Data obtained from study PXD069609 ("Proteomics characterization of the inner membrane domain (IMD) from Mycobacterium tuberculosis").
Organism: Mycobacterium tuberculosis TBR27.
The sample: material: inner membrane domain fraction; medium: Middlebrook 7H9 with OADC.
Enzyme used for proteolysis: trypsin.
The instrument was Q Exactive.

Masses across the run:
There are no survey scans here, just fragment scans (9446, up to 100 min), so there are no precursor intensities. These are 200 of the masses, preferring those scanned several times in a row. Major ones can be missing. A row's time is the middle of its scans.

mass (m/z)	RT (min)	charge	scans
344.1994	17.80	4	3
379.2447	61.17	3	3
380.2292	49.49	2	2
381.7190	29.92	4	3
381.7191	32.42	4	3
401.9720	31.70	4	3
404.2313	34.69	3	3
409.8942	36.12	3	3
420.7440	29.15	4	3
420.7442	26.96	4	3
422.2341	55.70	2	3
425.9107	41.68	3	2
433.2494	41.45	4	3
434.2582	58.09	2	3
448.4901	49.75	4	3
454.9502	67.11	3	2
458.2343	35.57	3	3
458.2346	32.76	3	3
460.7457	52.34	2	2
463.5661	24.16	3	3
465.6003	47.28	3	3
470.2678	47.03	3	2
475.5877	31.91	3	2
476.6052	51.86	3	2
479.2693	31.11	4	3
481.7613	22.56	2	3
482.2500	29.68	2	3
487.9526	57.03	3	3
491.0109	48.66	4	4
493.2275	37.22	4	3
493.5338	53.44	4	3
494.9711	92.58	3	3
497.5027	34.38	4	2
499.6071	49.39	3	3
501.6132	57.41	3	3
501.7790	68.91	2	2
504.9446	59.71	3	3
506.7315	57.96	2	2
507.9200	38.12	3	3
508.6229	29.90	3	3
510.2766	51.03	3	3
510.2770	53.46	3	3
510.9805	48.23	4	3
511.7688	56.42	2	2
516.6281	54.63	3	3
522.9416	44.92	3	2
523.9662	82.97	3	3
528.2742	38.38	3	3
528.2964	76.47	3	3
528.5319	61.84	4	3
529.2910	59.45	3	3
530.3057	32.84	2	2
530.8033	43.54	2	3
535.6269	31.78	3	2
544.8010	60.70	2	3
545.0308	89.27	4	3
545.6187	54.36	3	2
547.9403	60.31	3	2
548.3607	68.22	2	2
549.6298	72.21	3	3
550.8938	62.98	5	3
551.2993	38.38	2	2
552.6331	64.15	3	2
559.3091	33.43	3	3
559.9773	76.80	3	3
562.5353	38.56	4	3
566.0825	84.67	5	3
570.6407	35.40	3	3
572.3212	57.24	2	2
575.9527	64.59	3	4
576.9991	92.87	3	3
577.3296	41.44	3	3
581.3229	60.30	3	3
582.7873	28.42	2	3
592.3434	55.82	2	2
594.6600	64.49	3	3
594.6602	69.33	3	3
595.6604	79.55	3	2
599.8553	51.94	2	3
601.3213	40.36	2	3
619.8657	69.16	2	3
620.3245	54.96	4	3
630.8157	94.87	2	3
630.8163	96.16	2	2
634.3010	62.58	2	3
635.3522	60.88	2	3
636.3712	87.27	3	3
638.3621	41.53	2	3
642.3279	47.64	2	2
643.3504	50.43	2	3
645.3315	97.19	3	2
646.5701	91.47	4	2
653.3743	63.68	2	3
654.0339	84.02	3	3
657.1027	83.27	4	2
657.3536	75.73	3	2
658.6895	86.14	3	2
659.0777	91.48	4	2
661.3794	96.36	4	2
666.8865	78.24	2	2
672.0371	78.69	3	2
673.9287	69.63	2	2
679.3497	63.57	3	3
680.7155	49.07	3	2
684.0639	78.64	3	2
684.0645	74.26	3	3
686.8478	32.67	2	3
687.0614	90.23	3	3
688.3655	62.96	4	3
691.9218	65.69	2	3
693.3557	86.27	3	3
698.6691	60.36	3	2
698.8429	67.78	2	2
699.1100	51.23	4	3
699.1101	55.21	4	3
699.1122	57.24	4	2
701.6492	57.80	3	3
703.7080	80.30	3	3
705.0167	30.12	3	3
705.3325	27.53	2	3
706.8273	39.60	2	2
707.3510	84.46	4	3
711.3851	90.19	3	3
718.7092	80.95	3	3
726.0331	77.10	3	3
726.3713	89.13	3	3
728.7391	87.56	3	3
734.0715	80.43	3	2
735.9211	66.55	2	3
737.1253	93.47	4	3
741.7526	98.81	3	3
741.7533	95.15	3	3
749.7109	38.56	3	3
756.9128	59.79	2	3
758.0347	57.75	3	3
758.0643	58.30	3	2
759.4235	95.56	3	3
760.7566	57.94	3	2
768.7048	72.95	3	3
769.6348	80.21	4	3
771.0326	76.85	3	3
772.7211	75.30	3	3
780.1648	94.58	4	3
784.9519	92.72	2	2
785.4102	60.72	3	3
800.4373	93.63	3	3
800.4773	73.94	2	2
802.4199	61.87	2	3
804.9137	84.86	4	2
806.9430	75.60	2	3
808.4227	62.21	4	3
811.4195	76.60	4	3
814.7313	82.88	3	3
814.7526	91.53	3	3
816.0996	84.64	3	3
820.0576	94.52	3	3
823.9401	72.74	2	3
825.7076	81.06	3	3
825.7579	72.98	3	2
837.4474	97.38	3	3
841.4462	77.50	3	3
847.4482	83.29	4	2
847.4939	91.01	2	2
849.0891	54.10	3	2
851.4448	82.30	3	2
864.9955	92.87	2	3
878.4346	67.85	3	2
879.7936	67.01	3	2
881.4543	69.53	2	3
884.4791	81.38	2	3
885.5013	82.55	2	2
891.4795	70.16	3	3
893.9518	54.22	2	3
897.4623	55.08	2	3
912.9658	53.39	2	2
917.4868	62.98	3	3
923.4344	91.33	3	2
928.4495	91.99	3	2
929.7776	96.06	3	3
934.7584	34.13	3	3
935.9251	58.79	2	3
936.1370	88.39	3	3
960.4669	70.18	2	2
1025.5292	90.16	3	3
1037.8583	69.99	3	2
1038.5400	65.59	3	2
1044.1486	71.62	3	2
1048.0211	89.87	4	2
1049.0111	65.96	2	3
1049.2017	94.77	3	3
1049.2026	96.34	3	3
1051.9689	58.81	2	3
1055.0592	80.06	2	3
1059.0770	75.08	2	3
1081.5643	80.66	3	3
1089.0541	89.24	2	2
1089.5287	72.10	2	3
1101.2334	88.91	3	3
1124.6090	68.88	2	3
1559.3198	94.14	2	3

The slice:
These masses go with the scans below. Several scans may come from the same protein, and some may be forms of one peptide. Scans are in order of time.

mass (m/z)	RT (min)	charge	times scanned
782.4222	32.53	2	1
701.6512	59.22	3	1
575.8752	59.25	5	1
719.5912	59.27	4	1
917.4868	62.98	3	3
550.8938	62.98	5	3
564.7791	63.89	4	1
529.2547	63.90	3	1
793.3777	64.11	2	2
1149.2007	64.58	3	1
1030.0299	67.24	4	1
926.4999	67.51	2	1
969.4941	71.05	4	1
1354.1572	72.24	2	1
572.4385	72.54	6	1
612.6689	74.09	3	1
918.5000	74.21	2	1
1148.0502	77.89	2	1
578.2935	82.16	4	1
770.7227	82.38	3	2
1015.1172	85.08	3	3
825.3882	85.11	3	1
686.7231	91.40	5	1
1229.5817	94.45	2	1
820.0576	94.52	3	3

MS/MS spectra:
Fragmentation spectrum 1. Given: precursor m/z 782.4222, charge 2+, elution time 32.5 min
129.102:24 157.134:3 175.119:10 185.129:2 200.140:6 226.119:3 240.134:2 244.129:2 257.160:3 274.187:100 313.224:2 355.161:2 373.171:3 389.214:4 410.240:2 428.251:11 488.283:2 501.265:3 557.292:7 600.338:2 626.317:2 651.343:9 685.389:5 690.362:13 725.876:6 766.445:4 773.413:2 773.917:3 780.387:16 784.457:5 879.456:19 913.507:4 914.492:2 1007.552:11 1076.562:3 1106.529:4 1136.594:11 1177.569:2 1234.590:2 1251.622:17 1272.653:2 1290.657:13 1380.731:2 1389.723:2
Proposed sequence: LAKDEKVEYVDVR - 99%
Peak labels: a2 (157.134), y1 (175.119), b2 (185.129), internal-AK (200.140), internal-KD (244.129), y2-17 (257.160), y2 (274.187), b3 (313.224), internal-KDE-18 (355.161), internal-KDE (373.171), y3 (389.214), b4-18 (410.240), b4 (428.251), y4 (488.283), internal-KDEK (501.265), b5 (557.292), y10^2+ (626.317), y5 (651.343), b6 (685.389), y11^2+ (690.362), y12^2+ (725.876), b7-18 (766.445), parent-18^2+ (773.413), parent-17^2+ (773.917), y6 (780.387), b7 (784.457), y7 (879.456), b8 (913.507), y8 (1007.552), b9 (1076.562), y9 (1136.594), y10-17 (1234.590), y10 (1251.622), b11-18 (1272.653), b11 (1290.657), b12 (1389.723)

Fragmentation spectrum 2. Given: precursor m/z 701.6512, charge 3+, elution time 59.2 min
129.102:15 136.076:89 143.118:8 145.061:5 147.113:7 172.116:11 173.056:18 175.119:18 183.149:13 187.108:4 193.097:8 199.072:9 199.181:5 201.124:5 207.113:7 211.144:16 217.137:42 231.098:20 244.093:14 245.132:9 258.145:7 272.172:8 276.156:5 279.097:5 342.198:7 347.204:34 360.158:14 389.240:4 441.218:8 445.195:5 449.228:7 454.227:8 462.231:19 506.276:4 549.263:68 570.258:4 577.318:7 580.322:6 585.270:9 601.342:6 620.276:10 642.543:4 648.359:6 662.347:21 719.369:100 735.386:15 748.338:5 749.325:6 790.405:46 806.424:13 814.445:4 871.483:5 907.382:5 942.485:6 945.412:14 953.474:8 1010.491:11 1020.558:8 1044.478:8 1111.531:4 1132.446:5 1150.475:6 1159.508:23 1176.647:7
Proposed sequence: DGAPLMYDETGYAGLSDTAR - 99%
Peak labels: imm. Y (136.076), a2 (145.061), b2 (173.056), y1 (175.119), internal-PL-28 (183.149), internal-LS (201.124), internal-PL (211.144), internal-LM-28 (217.137), internal-ET (231.098), b3 (244.093), internal-LM (245.132), internal-GLS (258.145), internal-YD (279.097), y3 (347.204), b5 (454.227), y4 (462.231), y5 (549.263), b6 (585.270), internal-PLMYD (620.276), y6 (662.347), y7 (719.369), b7 (748.338), internal-PLMYDE (749.325), y8 (790.405), y9 (953.474), y10 (1010.491), y11 (1111.531), b11 (1150.475)

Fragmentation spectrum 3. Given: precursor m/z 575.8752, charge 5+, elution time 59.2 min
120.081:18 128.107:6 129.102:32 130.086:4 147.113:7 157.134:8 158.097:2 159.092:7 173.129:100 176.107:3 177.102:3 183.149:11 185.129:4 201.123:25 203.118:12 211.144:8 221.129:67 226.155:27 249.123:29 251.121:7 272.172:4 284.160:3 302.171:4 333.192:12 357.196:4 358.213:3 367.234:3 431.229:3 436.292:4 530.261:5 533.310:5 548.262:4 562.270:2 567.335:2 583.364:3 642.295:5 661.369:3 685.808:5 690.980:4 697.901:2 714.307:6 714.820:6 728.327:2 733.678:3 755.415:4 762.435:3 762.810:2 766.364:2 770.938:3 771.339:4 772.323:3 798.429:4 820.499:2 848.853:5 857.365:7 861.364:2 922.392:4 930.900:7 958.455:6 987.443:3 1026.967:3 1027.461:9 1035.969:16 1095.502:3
Proposed sequence: TVTFMPKPLFGDNGSGMHC[Carbamidomethyl]HQSLWK - 99%
Peak labels: imm. F (120.081), y1-18 (129.102), y1-17 (130.086), y1 (147.113), imm. W (159.092), a2 (173.129), internal-PL-28 (183.149), b2 (201.123), internal-PL (211.144), internal-TF-28 (221.129), internal-PK (226.155), internal-TF (249.123), b3-18 (284.160), b3 (302.171), y2 (333.192), internal-MPK (357.196), internal-PLF (358.213), b4-18 (431.229), internal-PKPL (436.292), internal-PLFGD (530.261), y4 (533.310), y8^2+ (548.262), b5-18 (562.270), internal-PKPLF (583.364), y10^2+ (642.295), y5 (661.369), y11^2+ (685.808), y18^3+ (690.980), y19^3+ (733.678), y13^2+ (771.339), y6 (798.429), y15-17^2+ (848.853), y15^2+ (857.365), y16-17^2+ (922.392), y16^2+ (930.900), y7 (958.455), y17^2+ (987.443), y18-18^2+ (1026.967), y18-17^2+ (1027.461), y18^2+ (1035.969)

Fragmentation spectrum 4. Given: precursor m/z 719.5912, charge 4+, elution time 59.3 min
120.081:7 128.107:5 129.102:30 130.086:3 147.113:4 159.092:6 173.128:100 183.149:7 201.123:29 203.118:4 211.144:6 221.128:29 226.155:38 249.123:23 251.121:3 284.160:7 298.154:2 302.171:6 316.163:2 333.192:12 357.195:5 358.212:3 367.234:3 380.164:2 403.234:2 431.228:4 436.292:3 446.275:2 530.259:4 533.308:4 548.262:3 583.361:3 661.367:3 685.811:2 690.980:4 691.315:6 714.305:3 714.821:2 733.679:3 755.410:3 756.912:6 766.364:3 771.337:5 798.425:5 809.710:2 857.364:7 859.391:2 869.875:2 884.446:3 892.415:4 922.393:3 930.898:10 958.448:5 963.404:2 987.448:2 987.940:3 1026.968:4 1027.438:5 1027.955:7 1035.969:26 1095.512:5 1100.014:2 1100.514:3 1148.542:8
Same neutral mass as scan 3, at another charge and at about the same time. The peaks in common include that scan's y11^2+, y13^2+, y15^2+, y16^2+, y17^2+, y18^2+, y18^3+ and y19^3+.
Proposed sequence: TVTFMPKPLFGDNGSGMHC[Carbamidomethyl]HQSLWK - 99%
Peak labels: imm. F (120.081), y1-18 (129.102), y1-17 (130.086), y1 (147.113), imm. W (159.092), a2 (173.128), internal-PL-28 (183.149), b2 (201.123), internal-PL (211.144), internal-TF-28 (221.128), internal-PK (226.155), internal-TF (249.123), b3-18 (284.160), b3 (302.171), y2-17 (316.163), y2 (333.192), internal-MPK (357.195), internal-PLF (358.212), internal-TFM (380.164), b4-18 (431.228), internal-PKPL (436.292), y3 (446.275), internal-PLFGD (530.259), y4 (533.308), y8^2+ (548.262), internal-PKPLF (583.361), y5 (661.367), y11^2+ (685.811), y18^3+ (690.980), y18^3+ isotope (691.315), y19^3+ (733.679), y13^2+ (771.337), y6 (798.425), y21^3+ (809.710), y15^2+ (857.364), y23^3+ (892.415), y16-17^2+ (922.393), y16^2+ (930.898), y7 (958.448), y17^2+ (987.448), y17^2+ isotope (987.940), y18-18^2+ (1026.968), y18^2+ (1035.969), y8 (1095.512), y19^2+ (1100.014), y19^2+ isotope (1100.514), y20^2+ (1148.542)

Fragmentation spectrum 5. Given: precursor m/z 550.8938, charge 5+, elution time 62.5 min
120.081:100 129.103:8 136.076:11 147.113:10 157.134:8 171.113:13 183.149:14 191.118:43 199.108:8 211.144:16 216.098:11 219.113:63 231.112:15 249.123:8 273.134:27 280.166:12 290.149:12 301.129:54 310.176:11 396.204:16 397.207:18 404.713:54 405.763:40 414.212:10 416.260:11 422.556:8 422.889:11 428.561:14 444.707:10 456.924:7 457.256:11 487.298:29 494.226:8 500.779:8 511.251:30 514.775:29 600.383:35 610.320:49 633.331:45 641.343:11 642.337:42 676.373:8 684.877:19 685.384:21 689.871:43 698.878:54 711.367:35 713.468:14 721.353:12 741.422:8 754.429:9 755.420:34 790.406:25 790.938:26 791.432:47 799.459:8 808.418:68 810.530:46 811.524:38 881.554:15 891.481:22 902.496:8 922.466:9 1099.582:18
Proposed sequence: HYIGGLLHHAPSLLAFTNPTVNSYK - 99%
Peak labels: imm. F (120.081), y1-18 (129.103), imm. Y (136.076), y1 (147.113), internal-IG (171.113), y3^2+ (199.108), internal-TN (216.098), internal-FT-18 (231.112), internal-FT (249.123), a2 (273.134), b2 (301.129), y2 (310.176), b3-18 (396.204), y3 (397.207), y7^2+ (404.713), b3 (414.212), b12^3+ (428.561), y4-17 (494.226), y4 (511.251), b9^2+ (514.775), y5 (610.320), b12-18^2+ (633.331), b6 (641.343), b12^2+ (642.337), b13-18^2+ (689.871), b13^2+ (698.878), y6 (711.367), b7 (754.429), b14^2+ (755.420), y7-18 (790.406), b15^2+ (790.938), b15^2+ isotope (791.432), y7 (808.418), b8 (891.481), y8 (922.466), b10 (1099.582)
Apparently also in the isolation window: FAAPLIAAGLR/2 at m/z 550.34, with b2 (219.113), b3 (290.149), y4 (416.260), y5 (487.298), y6 (600.383), y7 (713.468), y8 (810.530), y9 (881.554)

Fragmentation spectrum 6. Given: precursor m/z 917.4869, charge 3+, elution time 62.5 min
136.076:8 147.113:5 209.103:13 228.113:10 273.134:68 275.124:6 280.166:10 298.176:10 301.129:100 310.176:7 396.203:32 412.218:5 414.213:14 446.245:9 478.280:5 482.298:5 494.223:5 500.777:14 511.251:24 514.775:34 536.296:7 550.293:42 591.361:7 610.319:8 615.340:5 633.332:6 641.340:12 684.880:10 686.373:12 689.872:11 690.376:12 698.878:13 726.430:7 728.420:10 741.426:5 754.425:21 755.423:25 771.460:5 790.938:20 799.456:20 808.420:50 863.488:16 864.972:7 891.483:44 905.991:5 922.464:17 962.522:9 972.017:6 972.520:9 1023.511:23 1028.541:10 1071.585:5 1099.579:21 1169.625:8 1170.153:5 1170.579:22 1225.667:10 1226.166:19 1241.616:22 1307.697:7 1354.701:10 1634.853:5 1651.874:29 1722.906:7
Same neutral mass as scan 5, in a different charge state and at about the same time. Recurring here: scan 5's b14^2+, b15^2+, y1, y2, y4, y5, y7 and y8.
Proposed sequence: HYIGGLLHHAPSLLAFTNPTVNSYK - 99%
Peak labels: imm. Y (136.076), y1 (147.113), internal-HA (209.103), a2 (273.134), internal-HH (275.124), internal-PSL-18 (280.166), internal-PSL (298.176), b2 (301.129), y2 (310.176), b3-18 (396.203), internal-NPTV (412.218), b3 (414.213), b8^2+ (446.245), internal-PSLLA (482.298), y4-17 (494.223), y4 (511.251), b9^2+ (514.775), b10^2+ (550.293), y5 (610.319), b12-18^2+ (633.332), b6 (641.340), b13-18^2+ (689.872), b13-18^2+ isotope (690.376), b13^2+ (698.878), a7 (726.430), b7 (754.425), b14^2+ (755.423), b15^2+ (790.938), y7 (808.420), a8 (863.488), b8 (891.483), b17-18^2+ (905.991), y8 (922.464), b18^2+ (972.017), b18^2+ isotope (972.520), y9 (1023.511), b9 (1028.541), a10 (1071.585), b10 (1099.579), y10 (1170.579), y23^2+ (1225.667), y23^2+ isotope (1226.166), y11 (1241.616), y12 (1354.701), y15-17 (1634.853), y15 (1651.874), y16 (1722.906)

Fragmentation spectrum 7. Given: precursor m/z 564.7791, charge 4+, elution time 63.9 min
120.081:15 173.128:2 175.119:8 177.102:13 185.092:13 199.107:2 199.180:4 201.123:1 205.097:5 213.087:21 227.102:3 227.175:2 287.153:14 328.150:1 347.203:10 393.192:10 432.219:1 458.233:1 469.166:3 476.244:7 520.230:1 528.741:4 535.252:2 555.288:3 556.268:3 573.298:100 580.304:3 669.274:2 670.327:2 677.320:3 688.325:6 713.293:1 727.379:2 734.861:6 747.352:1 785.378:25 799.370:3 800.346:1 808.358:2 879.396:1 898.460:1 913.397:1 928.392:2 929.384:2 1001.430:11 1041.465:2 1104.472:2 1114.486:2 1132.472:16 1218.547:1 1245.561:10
Proposed sequence: GFQSIHESDMLLLPDPETAR - 99%
Peak labels: imm. F (120.081), internal-SI-28 (173.128), y1 (175.119), a2 (177.102), internal-PD-28 (185.092), internal-PE-28 (199.107), internal-LL-28 (199.180), internal-SI (201.123), b2 (205.097), internal-PD (213.087), internal-PE (227.102), internal-LL (227.175), y5^2+ (287.153), internal-PET (328.150), y3 (347.203), y7^2+ (393.192), y4-18 (458.233), internal-HESD (469.166), y4 (476.244), y5-18 (555.288), y5-17 (556.268), y5 (573.298), b6 (670.327), y6 (688.325), y7 (785.378), b7 (799.370), y8 (898.460), b9 (1001.430), a10 (1104.472), b10 (1132.472), b11 (1245.561)

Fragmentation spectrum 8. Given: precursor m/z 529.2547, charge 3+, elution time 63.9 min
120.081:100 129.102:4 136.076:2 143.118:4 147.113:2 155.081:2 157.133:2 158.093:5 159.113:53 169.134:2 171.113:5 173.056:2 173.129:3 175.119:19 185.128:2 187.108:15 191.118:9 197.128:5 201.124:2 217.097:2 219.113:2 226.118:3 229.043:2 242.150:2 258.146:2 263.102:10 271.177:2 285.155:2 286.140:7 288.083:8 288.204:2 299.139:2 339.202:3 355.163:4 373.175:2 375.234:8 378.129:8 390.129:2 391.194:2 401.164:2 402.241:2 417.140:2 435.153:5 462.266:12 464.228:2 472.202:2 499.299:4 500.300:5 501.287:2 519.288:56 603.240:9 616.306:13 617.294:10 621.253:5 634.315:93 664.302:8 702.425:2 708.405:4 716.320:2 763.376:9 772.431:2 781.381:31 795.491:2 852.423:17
Proposed sequence: SVFDDGLAFDGSSIR - 99%
Peak labels: imm. F (120.081), internal-GL-28 (143.118), internal-LA-28 (157.133), y1-17 (158.093), a2 (159.113), internal-GL (171.113), internal-DG (173.056), internal-SI-28 (173.129), y1 (175.119), internal-LA (185.128), b2 (187.108), internal-AF-28 (191.118), internal-SI (201.124), internal-AF (219.113), internal-GLA (242.150), internal-FD (263.102), y2-17 (271.177), internal-DGL (286.140), internal-DDG (288.083), y2 (288.204), y3 (375.234), internal-FDD (378.129), y7^2+ (391.194), internal-DDGL (401.164), internal-FDDG (435.153), y4 (462.266), y5-18 (501.287), y5 (519.288), b6-18 (603.240), y6-18 (616.306), y6-17 (617.294), b6 (621.253), y6 (634.315), b7-18 (716.320), y7-18 (763.376), y7 (781.381), y8 (852.423)

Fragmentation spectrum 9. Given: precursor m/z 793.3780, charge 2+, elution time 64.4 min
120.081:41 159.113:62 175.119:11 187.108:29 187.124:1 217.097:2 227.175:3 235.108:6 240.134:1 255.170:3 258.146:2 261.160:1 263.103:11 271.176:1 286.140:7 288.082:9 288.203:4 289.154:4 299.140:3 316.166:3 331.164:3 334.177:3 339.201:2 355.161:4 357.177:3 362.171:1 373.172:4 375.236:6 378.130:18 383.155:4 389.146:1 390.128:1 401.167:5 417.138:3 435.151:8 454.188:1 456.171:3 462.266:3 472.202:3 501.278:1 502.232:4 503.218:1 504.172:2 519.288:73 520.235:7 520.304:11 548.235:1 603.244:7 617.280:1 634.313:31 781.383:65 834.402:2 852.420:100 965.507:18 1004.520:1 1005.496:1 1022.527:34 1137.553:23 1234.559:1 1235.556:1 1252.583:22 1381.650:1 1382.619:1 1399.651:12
The same neutral mass as scan 8, in a different charge state and at about the same time. The peaks in common include that scan's y1, y2, y3, y4, y5, y6, y7 and y8.
Proposed sequence: SVFDDGLAFDGSSIR - 99%
Peak labels: imm. F (120.081), a2 (159.113), y1 (175.119), b2 (187.108), internal-FD-28 (235.108), internal-FD (263.103), y2-17 (271.176), internal-DGL (286.140), internal-DDG (288.082), y2 (288.203), b3-18 (316.166), b3 (334.177), internal-DGLA (357.177), internal-VFD (362.171), y3 (375.236), internal-FDD (378.130), internal-DDGL (401.167), internal-FDDG (435.151), y4 (462.266), y5-18 (501.278), y5 (519.288), b6-18 (603.244), y6 (634.313), y7 (781.383), y8 (852.420), y9 (965.507), y10-18 (1004.520), y10-17 (1005.496), y10 (1022.527), y11 (1137.553), y12-18 (1234.559), y12-17 (1235.556), y12 (1252.583), y13-18 (1381.650), y13-17 (1382.619), y13 (1399.651)

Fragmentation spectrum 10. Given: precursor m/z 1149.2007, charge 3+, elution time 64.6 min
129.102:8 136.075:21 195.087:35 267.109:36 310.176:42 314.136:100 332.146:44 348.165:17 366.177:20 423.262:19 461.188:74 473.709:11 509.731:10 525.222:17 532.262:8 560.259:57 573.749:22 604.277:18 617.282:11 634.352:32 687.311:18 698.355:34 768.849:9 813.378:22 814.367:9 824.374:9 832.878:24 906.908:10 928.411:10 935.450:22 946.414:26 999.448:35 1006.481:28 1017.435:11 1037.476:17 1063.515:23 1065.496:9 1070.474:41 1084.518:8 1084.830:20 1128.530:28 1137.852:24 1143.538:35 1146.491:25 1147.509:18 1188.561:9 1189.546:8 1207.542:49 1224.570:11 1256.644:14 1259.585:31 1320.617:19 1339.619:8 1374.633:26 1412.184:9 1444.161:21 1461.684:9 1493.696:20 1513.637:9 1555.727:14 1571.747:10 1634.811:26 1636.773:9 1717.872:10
Proposed sequence: GHHEVGSGGQAEINYQFNSLLHAADDM[Oxidation]QLYK - 99%
Peak labels: y1-18 (129.102), imm. Y (136.075), b2 (195.087), internal-HE (267.109), y2 (310.176), b3-18 (314.136), b3 (332.146), internal-HEV-18 (348.165), internal-HEV (366.177), y3 (423.262), b4 (461.188), b10^2+ (473.709), a5 (532.262), b5 (560.259), b12^2+ (573.749), y10^2+ (604.277), b6 (617.282), y5-64 (634.352), b14^2+ (687.311), y5 (698.355), b15^2+ (768.849), y6 (813.378), y6 isotope (814.367), b16-17^2+ (824.374), b16^2+ (832.878), y7 (928.411), y8-64 (935.450), b10 (946.414), y8 (999.448), y9-64 (1006.481), b11 (1017.435), y9 (1070.474), y29^3+ (1084.518), parent-17^3+ (1143.538), b12 (1146.491), b12 isotope (1147.509), b22^2+ (1188.561), y10-18 (1189.546), y10 (1207.542), y11-64 (1256.644), b13 (1259.585), y11 (1320.617), b26^2+ (1374.633), y14 (1634.811), y15-64 (1717.872)

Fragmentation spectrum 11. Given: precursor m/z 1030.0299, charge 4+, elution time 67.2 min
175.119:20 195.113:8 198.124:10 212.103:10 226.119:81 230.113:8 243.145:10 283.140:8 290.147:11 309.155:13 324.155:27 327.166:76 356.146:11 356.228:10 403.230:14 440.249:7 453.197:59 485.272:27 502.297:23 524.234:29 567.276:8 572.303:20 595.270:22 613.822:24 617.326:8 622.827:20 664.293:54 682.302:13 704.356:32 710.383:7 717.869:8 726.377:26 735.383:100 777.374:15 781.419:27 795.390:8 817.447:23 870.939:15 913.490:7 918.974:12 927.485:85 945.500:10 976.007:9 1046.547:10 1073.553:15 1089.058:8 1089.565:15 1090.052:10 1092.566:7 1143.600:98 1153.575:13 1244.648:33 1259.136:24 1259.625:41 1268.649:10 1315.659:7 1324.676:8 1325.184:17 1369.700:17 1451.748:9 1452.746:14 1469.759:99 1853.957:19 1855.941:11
Proposed sequence: NKIEPQAPVDKDLYELPPEEAASIPQTPTQLSDVIDR - 99%
Peak labels: y1 (175.119), internal-PP (195.113), internal-QT-18 (212.103), b2-17 (226.119), internal-QT (230.113), b2 (243.145), y2 (290.147), internal-PQT-18 (309.155), internal-PPE (324.155), internal-PQT (327.166), internal-PEE (356.146), b3 (356.228), y3 (403.230), internal-PVDK (440.249), internal-PPEE (453.197), b4 (485.272), y4 (502.297), internal-PPEEA (524.234), y10^2+ (572.303), internal-PPEEAA (595.270), y11-18^2+ (613.822), y5 (617.326), y11^2+ (622.827), y6 (704.356), b6 (710.383), b19^3+ (726.377), y13^2+ (735.383), b7 (781.419), y7 (817.447), b15^2+ (870.939), b16-17^2+ (918.974), b16^2+ (927.485), y8 (945.500), b17^2+ (976.007), y9 (1046.547), b19^2+ (1089.058), b19^2+ isotope (1089.565), b19^2+ 2nd isotope (1090.052), b10 (1092.566), y10 (1143.600), b20^2+ (1153.575), y11 (1244.648), b23-18^2+ (1259.136), b23-17^2+ (1259.625), b24-18^2+ (1315.659), b24^2+ (1324.676), b24^2+ isotope (1325.184), y13-18 (1451.748), y13-18 isotope (1452.746), y13 (1469.759), b16 (1853.957)

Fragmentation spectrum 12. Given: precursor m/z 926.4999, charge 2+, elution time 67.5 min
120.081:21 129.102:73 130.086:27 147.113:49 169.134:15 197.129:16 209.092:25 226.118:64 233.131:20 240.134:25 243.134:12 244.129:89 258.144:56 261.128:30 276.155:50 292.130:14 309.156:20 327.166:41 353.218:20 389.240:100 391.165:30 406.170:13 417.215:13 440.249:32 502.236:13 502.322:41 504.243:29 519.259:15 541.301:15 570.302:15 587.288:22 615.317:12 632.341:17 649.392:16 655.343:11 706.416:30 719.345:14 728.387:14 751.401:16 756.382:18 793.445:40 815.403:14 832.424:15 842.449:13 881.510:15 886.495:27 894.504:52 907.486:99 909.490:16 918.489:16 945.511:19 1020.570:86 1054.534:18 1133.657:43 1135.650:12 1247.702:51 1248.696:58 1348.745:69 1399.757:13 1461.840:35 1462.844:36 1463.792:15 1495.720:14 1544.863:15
Proposed sequence: DKM[Oxidation]LTNLINSGFILEK - 99%
Peak labels: imm. F (120.081), y1-18 (129.102), y1-17 (130.086), y1 (147.113), b2-18 (226.118), internal-M[Oxidation]L-28 (233.131), internal-LE (243.134), b2 (244.129), y2-18 (258.144), internal-M[Oxidation]L (261.128), y2 (276.155), internal-SGF (292.130), b3-64 (327.166), y3 (389.240), b3 (391.165), internal-NSGF (406.170), b4-64 (440.249), y4 (502.322), b4 (504.243), b5-64 (541.301), b5-18 (587.288), y5 (649.392), b6-64 (655.343), y6 (706.416), b6 (719.345), y7 (793.445), b7-17 (815.403), b7 (832.424), b8-64 (881.510), parent-64^2+ (894.504), y8 (907.486), b8 (945.511), y9 (1020.570), y10 (1133.657), y11 (1247.702), y11 isotope (1248.696), y12 (1348.745), b13-64 (1399.757), y13 (1461.840), y13 isotope (1462.844), y14-64 (1544.863)

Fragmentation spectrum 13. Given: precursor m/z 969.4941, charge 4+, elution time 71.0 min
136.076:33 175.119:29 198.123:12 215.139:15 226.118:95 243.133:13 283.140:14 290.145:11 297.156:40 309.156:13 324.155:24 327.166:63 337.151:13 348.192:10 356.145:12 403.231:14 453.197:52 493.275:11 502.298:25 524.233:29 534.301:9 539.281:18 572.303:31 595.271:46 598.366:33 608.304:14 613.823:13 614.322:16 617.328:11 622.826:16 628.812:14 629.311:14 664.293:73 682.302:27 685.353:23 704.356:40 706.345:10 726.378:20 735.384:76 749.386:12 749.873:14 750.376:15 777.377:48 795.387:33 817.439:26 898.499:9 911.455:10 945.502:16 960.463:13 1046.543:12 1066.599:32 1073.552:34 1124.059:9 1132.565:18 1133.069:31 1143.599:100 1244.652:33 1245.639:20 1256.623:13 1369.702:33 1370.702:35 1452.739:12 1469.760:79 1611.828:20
Compared with scan 11, this peptide measures about 242.14 Da lighter. The peaks in common include that scan's y7, y8, y9, y10, y10^2+, y11, y11^2+ and y13. Shifted by that mass, divided by the ion's charge: scan 11's b4 to 243.133 (b2 here), b7 to 539.281 (b5 here), b15^2+ to 749.873 (b13^2+ here), b16 to 1611.828 (b14 here).
Proposed sequence: IEPQAPVDKDLYELPPEEAASIPQTPTQLSDVIDR - 98%
Peak labels: imm. Y (136.076), y1 (175.119), internal-PQ-28 (198.123), a2 (215.139), internal-PQ (226.118), b2 (243.133), y2 (290.145), internal-PQA (297.156), internal-PQT-18 (309.156), internal-PPE (324.155), internal-PQT (327.166), internal-PEE (356.145), y3 (403.231), internal-PPEE (453.197), internal-PQAPV (493.275), y4 (502.298), internal-PPEEA (524.233), b5 (539.281), y10^2+ (572.303), internal-PPEEAA (595.271), internal-PQAPVD (608.304), y11-18^2+ (613.823), y11-18^2+ isotope (614.322), y5 (617.328), y11^2+ (622.826), b12^2+ (685.353), y6 (704.356), y13-18^2+ (726.378), b13^2+ (749.873), b13^2+ isotope (750.376), y7 (817.439), y8 (945.502), y9 (1046.543), y21-17^2+ (1124.059), y21^2+ (1132.565), y21^2+ isotope (1133.069), y10 (1143.599), y11 (1244.652), y11 isotope (1245.639), b12 (1369.702), b12 isotope (1370.702), y13-17 (1452.739), y13 (1469.760), b14 (1611.828)

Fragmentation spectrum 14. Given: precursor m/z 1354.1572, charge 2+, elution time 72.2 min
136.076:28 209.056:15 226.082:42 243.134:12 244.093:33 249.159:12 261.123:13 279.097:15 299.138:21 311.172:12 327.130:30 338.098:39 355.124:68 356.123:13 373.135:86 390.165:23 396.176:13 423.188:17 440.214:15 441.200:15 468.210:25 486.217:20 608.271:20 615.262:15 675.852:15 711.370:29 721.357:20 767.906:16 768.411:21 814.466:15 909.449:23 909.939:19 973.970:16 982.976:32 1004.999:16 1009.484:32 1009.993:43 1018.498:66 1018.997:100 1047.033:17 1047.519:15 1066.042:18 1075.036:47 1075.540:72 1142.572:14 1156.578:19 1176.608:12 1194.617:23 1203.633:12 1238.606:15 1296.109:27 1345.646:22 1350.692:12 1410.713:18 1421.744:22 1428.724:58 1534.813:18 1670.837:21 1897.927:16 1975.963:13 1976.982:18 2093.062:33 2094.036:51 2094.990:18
Proposed sequence: ENEIEPVNIRPHPYEFALYYDV - 99%
Peak labels: imm. Y (136.076), b2-18 (226.082), internal-EI (243.134), b2 (244.093), internal-PY (261.123), internal-YD (279.097), internal-YY-28 (299.138), internal-PVN (311.172), internal-YY (327.130), b3-18 (355.124), b3-18 isotope (356.123), b3 (373.135), internal-PYE (390.165), y3 (396.176), internal-LYY (440.214), b4-18 (468.210), b4 (486.217), internal-PYEFA (608.271), b5 (615.262), internal-PYEFAL (721.357), b15^2+ (909.449), b15^2+ isotope (909.939), b16-18^2+ (973.970), b16^2+ (982.976), b17-18^2+ (1009.484), b17-17^2+ (1009.993), b17^2+ (1018.498), b17^2+ isotope (1018.997), y17^2+ (1047.033), y17^2+ isotope (1047.519), b18-18^2+ (1066.042), b18^2+ (1075.036), b18^2+ isotope (1075.540), b19^2+ (1156.578), b10-18 (1176.608), b10 (1194.617), parent-17^2+ (1345.646), b12-18 (1410.713), b12 (1428.724), b14-18 (1670.837), y17 (2093.062), y17 isotope (2094.036)

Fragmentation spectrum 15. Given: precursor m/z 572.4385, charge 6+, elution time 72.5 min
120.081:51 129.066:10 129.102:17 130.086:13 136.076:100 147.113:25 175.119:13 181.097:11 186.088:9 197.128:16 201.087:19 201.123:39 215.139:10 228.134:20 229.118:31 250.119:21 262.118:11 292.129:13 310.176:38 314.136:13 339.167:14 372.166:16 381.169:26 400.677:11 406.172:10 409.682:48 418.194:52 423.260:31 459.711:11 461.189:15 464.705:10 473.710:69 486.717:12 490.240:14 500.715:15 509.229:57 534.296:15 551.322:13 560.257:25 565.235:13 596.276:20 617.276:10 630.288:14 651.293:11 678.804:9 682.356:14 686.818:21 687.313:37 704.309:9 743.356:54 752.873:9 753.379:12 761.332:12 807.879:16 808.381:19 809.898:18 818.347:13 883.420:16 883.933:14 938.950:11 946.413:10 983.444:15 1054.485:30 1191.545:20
Against scan 10, the neutral mass is about 15.99 Da lighter. Shared peaks include scan 10's b4, b5, b6, b10, b10^2+, b14^2+, y2 and y3. Moved by the same mass, divided by the ion's charge: scan 10's y5 to 682.356, y8 to 983.444, y9 to 1054.485, y10 to 1191.545, y10^2+ to 596.276.
Proposed sequence: GHHEVGSGGQAEINYQFNSLLHAADDMQLYK - 99%
Peak labels: imm. F (120.081), y1-18 (129.102), y1-17 (130.086), imm. Y (136.076), y1 (147.113), internal-GQ (186.088), internal-AE (201.087), internal-SL (201.123), internal-IN (228.134), internal-EV (229.118), internal-FN (262.118), internal-YQ (292.129), y2 (310.176), b3-18 (314.136), b8-18^2+ (372.166), b8^2+ (381.169), b9-18^2+ (400.677), internal-NYQ (406.172), b9^2+ (409.682), y3 (423.260), b4 (461.189), b10-18^2+ (464.705), b10^2+ (473.710), b11-17^2+ (500.715), b11^2+ (509.229), y4-17 (534.296), y4 (551.322), b5 (560.257), b12-17^2+ (565.235), y10^2+ (596.276), b6 (617.276), b13^2+ (630.288), b14-17^2+ (678.804), y5 (682.356), b14^2+ (687.313), b7 (704.309), y13^2+ (752.873), y13^2+ isotope (753.379), b8 (761.332), y14^2+ (809.898), b9 (818.347), y16-17^2+ (938.950), b10 (946.413), y8 (983.444), y9 (1054.485), y10 (1191.545)

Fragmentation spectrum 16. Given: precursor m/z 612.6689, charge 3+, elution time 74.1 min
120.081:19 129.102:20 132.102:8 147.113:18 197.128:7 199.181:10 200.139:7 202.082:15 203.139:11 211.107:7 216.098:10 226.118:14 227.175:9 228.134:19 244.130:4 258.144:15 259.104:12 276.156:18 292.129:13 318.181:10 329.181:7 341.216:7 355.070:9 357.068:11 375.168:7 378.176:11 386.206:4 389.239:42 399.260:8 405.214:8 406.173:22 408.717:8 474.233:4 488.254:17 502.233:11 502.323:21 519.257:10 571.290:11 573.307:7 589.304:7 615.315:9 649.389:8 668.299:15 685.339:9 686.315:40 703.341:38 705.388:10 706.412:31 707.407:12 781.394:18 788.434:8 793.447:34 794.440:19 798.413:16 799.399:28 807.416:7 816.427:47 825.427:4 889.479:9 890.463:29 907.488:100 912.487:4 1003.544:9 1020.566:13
Against scan 12, this peptide measures about 16.00 Da lighter. The peaks in common include that scan's y2, y3, y4, y5, y6, y7, y8 and y9. Moved by the same mass: scan 12's b3 to 375.168, b4 to 488.254, b6 to 703.341, b7 to 816.427.
Proposed sequence: DKMLTNLINSGFILEK - 99%
Peak labels: imm. F (120.081), y1-18 (129.102), y1 (147.113), internal-LI-28 (199.181), internal-NL-28 (200.139), internal-NS (202.082), internal-TN (216.098), b2-18 (226.118), internal-LI (227.175), internal-NL (228.134), b2 (244.130), y2-18 (258.144), internal-NSG (259.104), y2 (276.156), internal-SGF (292.129), internal-GFI (318.181), internal-LTN (329.181), internal-NLI (341.216), b3 (375.168), y3 (389.239), internal-SGFI (405.214), internal-NSGF (406.173), b7^2+ (408.717), b4 (488.254), y4 (502.323), b5-18 (571.290), b5 (589.304), y5 (649.389), b6-18 (685.339), b6-17 (686.315), b6 (703.341), y6 (706.412), y6 isotope (707.407), y14-17^2+ (788.434), y7 (793.447), y7 isotope (794.440), b7-18 (798.413), b7-17 (799.399), b7 (816.427), y8-18 (889.479), y8-17 (890.463), y8 (907.488), b8-17 (912.487), y9-17 (1003.544), y9 (1020.566)

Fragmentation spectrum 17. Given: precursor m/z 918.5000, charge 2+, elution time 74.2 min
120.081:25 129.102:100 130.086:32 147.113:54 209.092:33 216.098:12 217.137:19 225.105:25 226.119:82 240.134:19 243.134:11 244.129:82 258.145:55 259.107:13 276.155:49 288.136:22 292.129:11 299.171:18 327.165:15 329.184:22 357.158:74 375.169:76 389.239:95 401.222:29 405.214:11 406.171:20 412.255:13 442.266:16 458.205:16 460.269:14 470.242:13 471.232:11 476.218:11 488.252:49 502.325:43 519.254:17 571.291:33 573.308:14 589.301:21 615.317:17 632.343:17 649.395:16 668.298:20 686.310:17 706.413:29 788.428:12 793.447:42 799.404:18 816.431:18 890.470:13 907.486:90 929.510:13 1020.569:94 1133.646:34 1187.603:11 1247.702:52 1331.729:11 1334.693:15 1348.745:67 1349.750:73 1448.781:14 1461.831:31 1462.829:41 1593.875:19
Same neutral mass as scan 16, at another charge and at about the same time. Shared peaks include that scan's y2, y3, y4, y5, y6, y7, y8 and y9.
Proposed sequence: DKMLTNLINSGFILEK - 99%
Peak labels: imm. F (120.081), y1-18 (129.102), y1-17 (130.086), y1 (147.113), internal-TN (216.098), b2-18 (226.119), internal-LE (243.134), b2 (244.129), y2-18 (258.145), internal-NSG (259.107), y2 (276.155), internal-SGF (292.129), internal-LTN (329.184), b3-18 (357.158), b3 (375.169), y3 (389.239), internal-SGFI (405.214), internal-NSGF (406.171), internal-LTNL (442.266), b4-18 (470.242), b4-17 (471.232), b4 (488.252), y4 (502.325), b5-18 (571.291), b5 (589.301), y5 (649.395), b6-17 (686.310), y6 (706.413), y14-17^2+ (788.428), y7 (793.447), b7-17 (799.404), b7 (816.431), y8-17 (890.470), y8 (907.486), b8 (929.510), y9 (1020.569), y10 (1133.646), b11 (1187.603), y11 (1247.702), y12-17 (1331.729), y12 (1348.745), y12 isotope (1349.750), y13 (1461.831), y13 isotope (1462.829)

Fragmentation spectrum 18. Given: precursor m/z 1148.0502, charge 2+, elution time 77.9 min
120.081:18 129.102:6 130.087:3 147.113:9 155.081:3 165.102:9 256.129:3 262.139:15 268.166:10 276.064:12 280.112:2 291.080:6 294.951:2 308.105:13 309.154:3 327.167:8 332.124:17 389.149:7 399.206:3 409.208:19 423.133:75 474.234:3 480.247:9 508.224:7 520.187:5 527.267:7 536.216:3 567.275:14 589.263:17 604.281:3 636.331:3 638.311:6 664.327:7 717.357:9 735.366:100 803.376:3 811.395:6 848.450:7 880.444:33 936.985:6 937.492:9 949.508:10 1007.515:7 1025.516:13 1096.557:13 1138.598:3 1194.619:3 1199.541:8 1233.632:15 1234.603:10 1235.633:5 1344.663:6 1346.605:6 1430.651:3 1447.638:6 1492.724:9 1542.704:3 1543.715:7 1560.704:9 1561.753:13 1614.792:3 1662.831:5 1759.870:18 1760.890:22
Proposed sequence: FC[Carbamidomethyl]DLPGIMQHFTIPASAFDK - 99%
Peak labels: imm. F (120.081), y1-18 (129.102), y1-17 (130.087), y1 (147.113), internal-PG (155.081), internal-PAS (256.129), y2 (262.139), internal-LPG (268.166), internal-C[Carbamidomethyl]D (276.064), a2 (280.112), b2 (308.105), internal-PASA (327.167), internal-C[Carbamidomethyl]DL (389.149), internal-PGIM (399.206), y3 (409.208), b3 (423.133), internal-PASAF (474.234), y4 (480.247), a4 (508.224), internal-PGIMQ (527.267), b4 (536.216), y5 (567.275), internal-PASAFD (589.263), y6 (638.311), internal-PGIMQH (664.327), y7-18 (717.357), y7 (735.366), b7 (803.376), y8 (848.450), y16^2+ (880.444), y17^2+ (936.985), y17^2+ isotope (937.492), y9 (949.508), y10 (1096.557), b10 (1199.541), y11 (1233.632), y12-17 (1344.663), b11 (1346.605), b12 (1447.638), y13 (1492.724), b13-18 (1542.704), b13-17 (1543.715), y15 (1662.831), y16 (1759.870), y16 isotope (1760.890)

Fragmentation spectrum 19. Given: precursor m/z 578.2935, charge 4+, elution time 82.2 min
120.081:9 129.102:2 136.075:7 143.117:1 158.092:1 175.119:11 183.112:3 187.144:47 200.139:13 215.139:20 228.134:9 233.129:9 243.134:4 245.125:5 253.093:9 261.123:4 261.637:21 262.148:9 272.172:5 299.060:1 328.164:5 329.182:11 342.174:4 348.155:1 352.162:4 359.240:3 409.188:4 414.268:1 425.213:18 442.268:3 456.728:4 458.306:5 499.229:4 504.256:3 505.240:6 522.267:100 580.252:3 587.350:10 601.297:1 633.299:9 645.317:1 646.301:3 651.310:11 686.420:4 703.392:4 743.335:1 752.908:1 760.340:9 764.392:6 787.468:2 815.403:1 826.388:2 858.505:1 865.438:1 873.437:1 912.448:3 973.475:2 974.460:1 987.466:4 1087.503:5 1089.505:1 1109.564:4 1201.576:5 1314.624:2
Proposed sequence: TLNINFFVHDPFTLEPYSR - 99%
Peak labels: imm. F (120.081), imm. Y (136.075), y1-17 (158.092), y1 (175.119), a2 (187.144), internal-LN-28 (200.139), b2 (215.139), internal-LN (228.134), internal-PY-28 (233.129), internal-LE (243.134), y2-17 (245.125), internal-HD (253.093), internal-PY (261.123), y4^2+ (261.637), y2 (262.148), b3 (329.182), internal-NIN (342.174), internal-PYS (348.155), internal-VHD (352.162), internal-NFF (409.188), a4 (414.268), y3 (425.213), b4 (442.268), internal-FVHD (499.229), y4-18 (504.256), y4-17 (505.240), y4 (522.267), b10^2+ (601.297), y5-18 (633.299), y5 (651.310), y6 (764.392), y7 (865.438), y9 (1109.564)
Apparently also in the isolation window: ETSSTKQDATVEVAIR/3 at m/z 578.97, with y3 (359.240), y4 (458.306), y5 (587.350), y6 (686.420), y7 (787.468), y8 (858.505)

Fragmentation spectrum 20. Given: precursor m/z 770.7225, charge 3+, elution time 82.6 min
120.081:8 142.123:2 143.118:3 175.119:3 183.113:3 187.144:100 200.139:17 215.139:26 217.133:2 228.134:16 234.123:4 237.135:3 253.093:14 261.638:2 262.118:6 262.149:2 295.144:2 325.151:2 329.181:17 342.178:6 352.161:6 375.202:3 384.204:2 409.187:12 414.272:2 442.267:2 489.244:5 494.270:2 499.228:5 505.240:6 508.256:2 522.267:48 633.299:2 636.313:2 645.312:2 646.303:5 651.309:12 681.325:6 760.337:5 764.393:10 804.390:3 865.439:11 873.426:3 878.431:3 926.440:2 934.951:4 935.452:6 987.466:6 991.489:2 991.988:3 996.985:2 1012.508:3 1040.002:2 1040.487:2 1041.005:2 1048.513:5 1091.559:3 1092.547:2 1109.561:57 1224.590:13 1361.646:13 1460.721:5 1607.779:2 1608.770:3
The same neutral mass as scan 19, at another charge and at about the same time. The peaks in common include that scan's y1, y2, y4, y4^2+, y5, y6, y7 and y9.
Proposed sequence: TLNINFFVHDPFTLEPYSR - 99%
Peak labels: imm. F (120.081), y1 (175.119), a2 (187.144), internal-LN-28 (200.139), b2 (215.139), internal-LN (228.134), internal-NF-28 (234.123), internal-VH (237.135), internal-HD (253.093), y4^2+ (261.638), internal-NF (262.118), y2 (262.149), internal-FF (295.144), b3 (329.181), internal-NIN (342.178), internal-VHD (352.161), internal-INF (375.202), internal-FVH (384.204), internal-NFF (409.187), a4 (414.272), b4 (442.267), internal-NINF (489.244), internal-FVHD (499.228), y4-17 (505.240), internal-NFFV (508.256), y4 (522.267), y5-18 (633.299), y5 (651.309), y11^2+ (681.325), y6 (764.393), y13^2+ (804.390), y7 (865.439), y15-17^2+ (926.440), y15^2+ (934.951), y15^2+ isotope (935.452), y16^2+ (991.489), y16^2+ isotope (991.988), y8 (1012.508), y17-17^2+ (1040.002), y17-17^2+ isotope (1040.487), y17-17^2+ 2nd isotope (1041.005), y17^2+ (1048.513), y9-18 (1091.559), y9-18 isotope (1092.547), y9 (1109.561), y10 (1224.590), y11 (1361.646), y12 (1460.721), y13 (1607.779), y13 isotope (1608.770)

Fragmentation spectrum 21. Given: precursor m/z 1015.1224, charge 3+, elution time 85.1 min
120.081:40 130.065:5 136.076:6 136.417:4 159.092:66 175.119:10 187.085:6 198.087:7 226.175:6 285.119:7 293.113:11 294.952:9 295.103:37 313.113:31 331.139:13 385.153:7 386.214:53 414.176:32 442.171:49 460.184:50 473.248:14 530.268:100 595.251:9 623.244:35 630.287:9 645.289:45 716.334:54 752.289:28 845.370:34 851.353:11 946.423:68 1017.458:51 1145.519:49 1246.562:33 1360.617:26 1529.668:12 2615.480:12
Proposed sequence: ANGSFYEVDAISGWWNTGAATEADGSPNR - 90%
Peak labels: imm. F (120.081), imm. Y (136.076), imm. W (159.092), y1 (175.119), internal-YE (293.113), b4-17 (313.113), internal-SGW (331.139), y3 (386.214), b5-17 (460.184), y4 (473.248), y5 (530.268), b6-17 (623.244), y6 (645.289), y7 (716.334), b7-17 (752.289), y8 (845.370), b8-17 (851.353), y9 (946.423), y10 (1017.458), y12 (1145.519), y13 (1246.562), y14 (1360.617), y15-17 (1529.668)

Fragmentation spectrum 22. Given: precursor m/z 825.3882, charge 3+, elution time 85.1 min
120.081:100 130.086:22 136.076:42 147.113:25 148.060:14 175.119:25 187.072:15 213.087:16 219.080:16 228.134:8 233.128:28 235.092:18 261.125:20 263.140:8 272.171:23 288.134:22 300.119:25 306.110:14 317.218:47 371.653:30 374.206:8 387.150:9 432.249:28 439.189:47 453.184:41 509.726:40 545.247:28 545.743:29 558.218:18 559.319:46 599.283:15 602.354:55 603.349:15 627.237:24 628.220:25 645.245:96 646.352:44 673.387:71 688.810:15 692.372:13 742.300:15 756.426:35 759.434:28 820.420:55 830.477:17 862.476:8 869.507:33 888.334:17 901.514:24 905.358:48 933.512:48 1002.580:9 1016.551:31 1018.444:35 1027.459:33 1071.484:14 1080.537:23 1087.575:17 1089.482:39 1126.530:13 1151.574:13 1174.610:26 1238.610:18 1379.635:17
Proposed sequence: SPDSSGNPYLAFSAM[Oxidation]LM[Oxidation]AGLDGIK - 95%
Peak labels: imm. F (120.081), y1-17 (130.086), imm. Y (136.076), y1 (147.113), internal-PD (213.087), internal-AM[Oxidation] (219.080), internal-PY-28 (233.128), internal-PY (261.125), b3 (300.119), internal-SAM[Oxidation] (306.110), y3 (317.218), internal-PYL (374.206), b4 (387.150), y4 (432.249), internal-FSAM[Oxidation] (453.184), internal-PDSSGN (558.218), y6 (602.354), y6 isotope (603.349), b7-18 (627.237), b7-17 (628.220), b7 (645.245), y7 (673.387), b8 (742.300), y8-64 (756.426), y8 (820.420), y9-64 (869.507), b9-17 (888.334), b9 (905.358), y9 (933.512), y10-64 (1016.551), b10 (1018.444), b11-18 (1071.484), y10 (1080.537), y11-64 (1087.575), b11 (1089.482), y11 (1151.574), y12-64 (1174.610), y12 (1238.610)

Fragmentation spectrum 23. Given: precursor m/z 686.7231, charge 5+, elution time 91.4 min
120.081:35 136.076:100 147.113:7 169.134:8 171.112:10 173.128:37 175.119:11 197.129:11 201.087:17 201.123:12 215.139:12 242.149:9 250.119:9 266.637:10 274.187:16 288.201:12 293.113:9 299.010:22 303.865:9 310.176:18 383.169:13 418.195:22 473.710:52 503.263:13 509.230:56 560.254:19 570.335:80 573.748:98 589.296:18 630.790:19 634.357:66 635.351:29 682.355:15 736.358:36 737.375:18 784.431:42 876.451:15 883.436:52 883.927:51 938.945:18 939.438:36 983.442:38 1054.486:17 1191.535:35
Same neutral mass as scan 15, at another charge, but 19 min later. Shared peaks include scan 15's b10^2+, b11^2+, y1, y2, y5, y8, y9 and y10.
Proposed sequence: GHHEVGSGGQAEINYQFNSLLHAADDMQLYK - 90%
Peak labels: imm. F (120.081), imm. Y (136.076), y1 (147.113), internal-SL-28 (173.128), internal-AE (201.087), internal-SL (201.123), internal-QL (242.149), y2 (310.176), b10^2+ (473.710), b11^2+ (509.230), b5 (560.254), b12^2+ (573.748), y15^3+ (589.296), y5 (682.355), y15^2+ (883.436), y15^2+ isotope (883.927), y16-17^2+ (938.945), y16-17^2+ isotope (939.438), y8 (983.442), y9 (1054.486), y10 (1191.535)

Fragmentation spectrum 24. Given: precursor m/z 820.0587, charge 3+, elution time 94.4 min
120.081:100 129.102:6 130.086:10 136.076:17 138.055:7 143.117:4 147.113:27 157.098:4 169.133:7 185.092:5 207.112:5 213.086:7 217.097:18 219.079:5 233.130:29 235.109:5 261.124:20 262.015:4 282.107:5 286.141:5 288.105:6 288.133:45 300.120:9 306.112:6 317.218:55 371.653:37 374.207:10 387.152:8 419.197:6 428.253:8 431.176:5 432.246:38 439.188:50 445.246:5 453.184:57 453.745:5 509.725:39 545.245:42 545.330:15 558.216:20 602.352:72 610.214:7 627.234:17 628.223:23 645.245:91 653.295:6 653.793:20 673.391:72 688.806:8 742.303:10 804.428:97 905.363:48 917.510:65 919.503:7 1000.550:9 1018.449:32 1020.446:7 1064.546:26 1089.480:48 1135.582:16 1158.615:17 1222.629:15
Against scan 22, this peptide measures about 15.99 Da lighter. The peaks in common include scan 22's b9, b10, b11, y1, y3, y4, y6 and y7. Moved by the same mass: that scan's y8 to 804.428, y9 to 917.510, y10 to 1064.546, y11 to 1135.582, y12 to 1222.629.
Proposed sequence: SPDSSGNPYLAFSAM[Oxidation]LMAGLDGIK - 95%
Peak labels: imm. F (120.081), y1-18 (129.102), y1-17 (130.086), imm. Y (136.076), y1 (147.113), a2 (157.098), b2 (185.092), internal-FS-28 (207.112), internal-PD (213.086), internal-FS-18 (217.097), internal-AM[Oxidation] (219.079), internal-PY-28 (233.130), internal-FS (235.109), internal-PY (261.124), b3-18 (282.107), internal-GLD (286.141), internal-SAM[Oxidation]-18 (288.105), b3 (300.120), internal-SAM[Oxidation] (306.112), y3 (317.218), internal-PYL (374.207), b4 (387.152), internal-SAM[Oxidation]L (419.197), y4 (432.246), internal-PYLA (445.246), internal-FSAM[Oxidation] (453.184), y5 (545.330), internal-PDSSGN (558.216), y6 (602.352), b7-18 (627.234), b7-17 (628.223), b7 (645.245), y7 (673.391), b8 (742.303), y8 (804.428), b9 (905.363), y9 (917.510), y10-64 (1000.550), b10 (1018.449), y10 (1064.546), b11 (1089.480), y11 (1135.582), y12-64 (1158.615), y12 (1222.629)

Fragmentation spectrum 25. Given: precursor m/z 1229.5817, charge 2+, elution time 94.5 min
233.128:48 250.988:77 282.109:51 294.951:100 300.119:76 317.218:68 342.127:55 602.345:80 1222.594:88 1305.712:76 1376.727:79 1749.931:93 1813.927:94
Proposed sequence: SPDSSGNPYLAFSAMLM[Oxidation]AGLDGIK - 30%; SPDSSGNPYLAFSAM[Oxidation]LMAGLDGIK - 30%
The fragments leave the site open.
Peak labels (top candidate): b3-18 (282.109), b3 (300.119), y3 (317.218), y6 (602.345), y12 (1222.594), y14-64 (1376.727), y17-64 (1749.931), y17 (1813.927)

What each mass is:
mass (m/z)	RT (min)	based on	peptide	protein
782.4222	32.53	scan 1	LAKDEKVEYVDVR	glnA1
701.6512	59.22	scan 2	DGAPLMYDETGYAGLSDTAR	glnA1
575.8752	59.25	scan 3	TVTFMPKPLFGDNGSGMHC[Carbamidomethyl]HQSLWK	glnA1
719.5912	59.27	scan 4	TVTFMPKPLFGDNGSGMHC[Carbamidomethyl]HQSLWK	glnA1
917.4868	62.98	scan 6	HYIGGLLHHAPSLLAFTNPTVNSYK	glnA1
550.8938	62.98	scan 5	HYIGGLLHHAPSLLAFTNPTVNSYK	glnA1
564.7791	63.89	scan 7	GFQSIHESDMLLLPDPETAR	glnA1
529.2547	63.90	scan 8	SVFDDGLAFDGSSIR	glnA1
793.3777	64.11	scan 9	SVFDDGLAFDGSSIR	glnA1
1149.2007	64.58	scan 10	GHHEVGSGGQAEINYQFNSLLHAADDM[Oxidation]QLYK	glnA1
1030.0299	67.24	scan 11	NKIEPQAPVDKDLYELPPEEAASIPQTPTQLSDVIDR	glnA1
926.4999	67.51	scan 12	DKM[Oxidation]LTNLINSGFILEK	glnA1
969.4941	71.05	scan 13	IEPQAPVDKDLYELPPEEAASIPQTPTQLSDVIDR	glnA1
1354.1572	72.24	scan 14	ENEIEPVNIRPHPYEFALYYDV	glnA1
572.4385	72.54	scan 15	GHHEVGSGGQAEINYQFNSLLHAADDMQLYK	glnA1
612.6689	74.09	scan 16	DKMLTNLINSGFILEK	glnA1
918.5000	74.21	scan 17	DKMLTNLINSGFILEK	glnA1
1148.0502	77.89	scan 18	FC[Carbamidomethyl]DLPGIMQHFTIPASAFDK	glnA1
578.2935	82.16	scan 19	TLNINFFVHDPFTLEPYSR	glnA1
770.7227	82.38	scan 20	TLNINFFVHDPFTLEPYSR	glnA1
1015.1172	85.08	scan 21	ANGSFYEVDAISGWWNTGAATEADGSPNR	glnA1
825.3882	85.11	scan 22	SPDSSGNPYLAFSAM[Oxidation]LM[Oxidation]AGLDGIK	glnA1
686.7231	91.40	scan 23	GHHEVGSGGQAEINYQFNSLLHAADDMQLYK	glnA1
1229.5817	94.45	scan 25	SPDSSGNPYLAFSAMLM[Oxidation]AGLDGIK (only a guess)	glnA1, if the peptide is right
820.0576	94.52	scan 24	SPDSSGNPYLAFSAM[Oxidation]LMAGLDGIK	glnA1

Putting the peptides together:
- Scans 1, 2, 3, 4, 5, 6, 7, 8, 9, 10, 11, 12, 13, 14, 15, 16, 17, 18, 19, 20, 21, 22, 23 and 24: 15 peptides of Glutamine synthetase (glnA1, P9WN39). These scans cover residues 12-79, 88-106, 148-176, 200-246, 259-328, 369-429 and 457-478 of its 478 residues. Scan 25 may belong here too.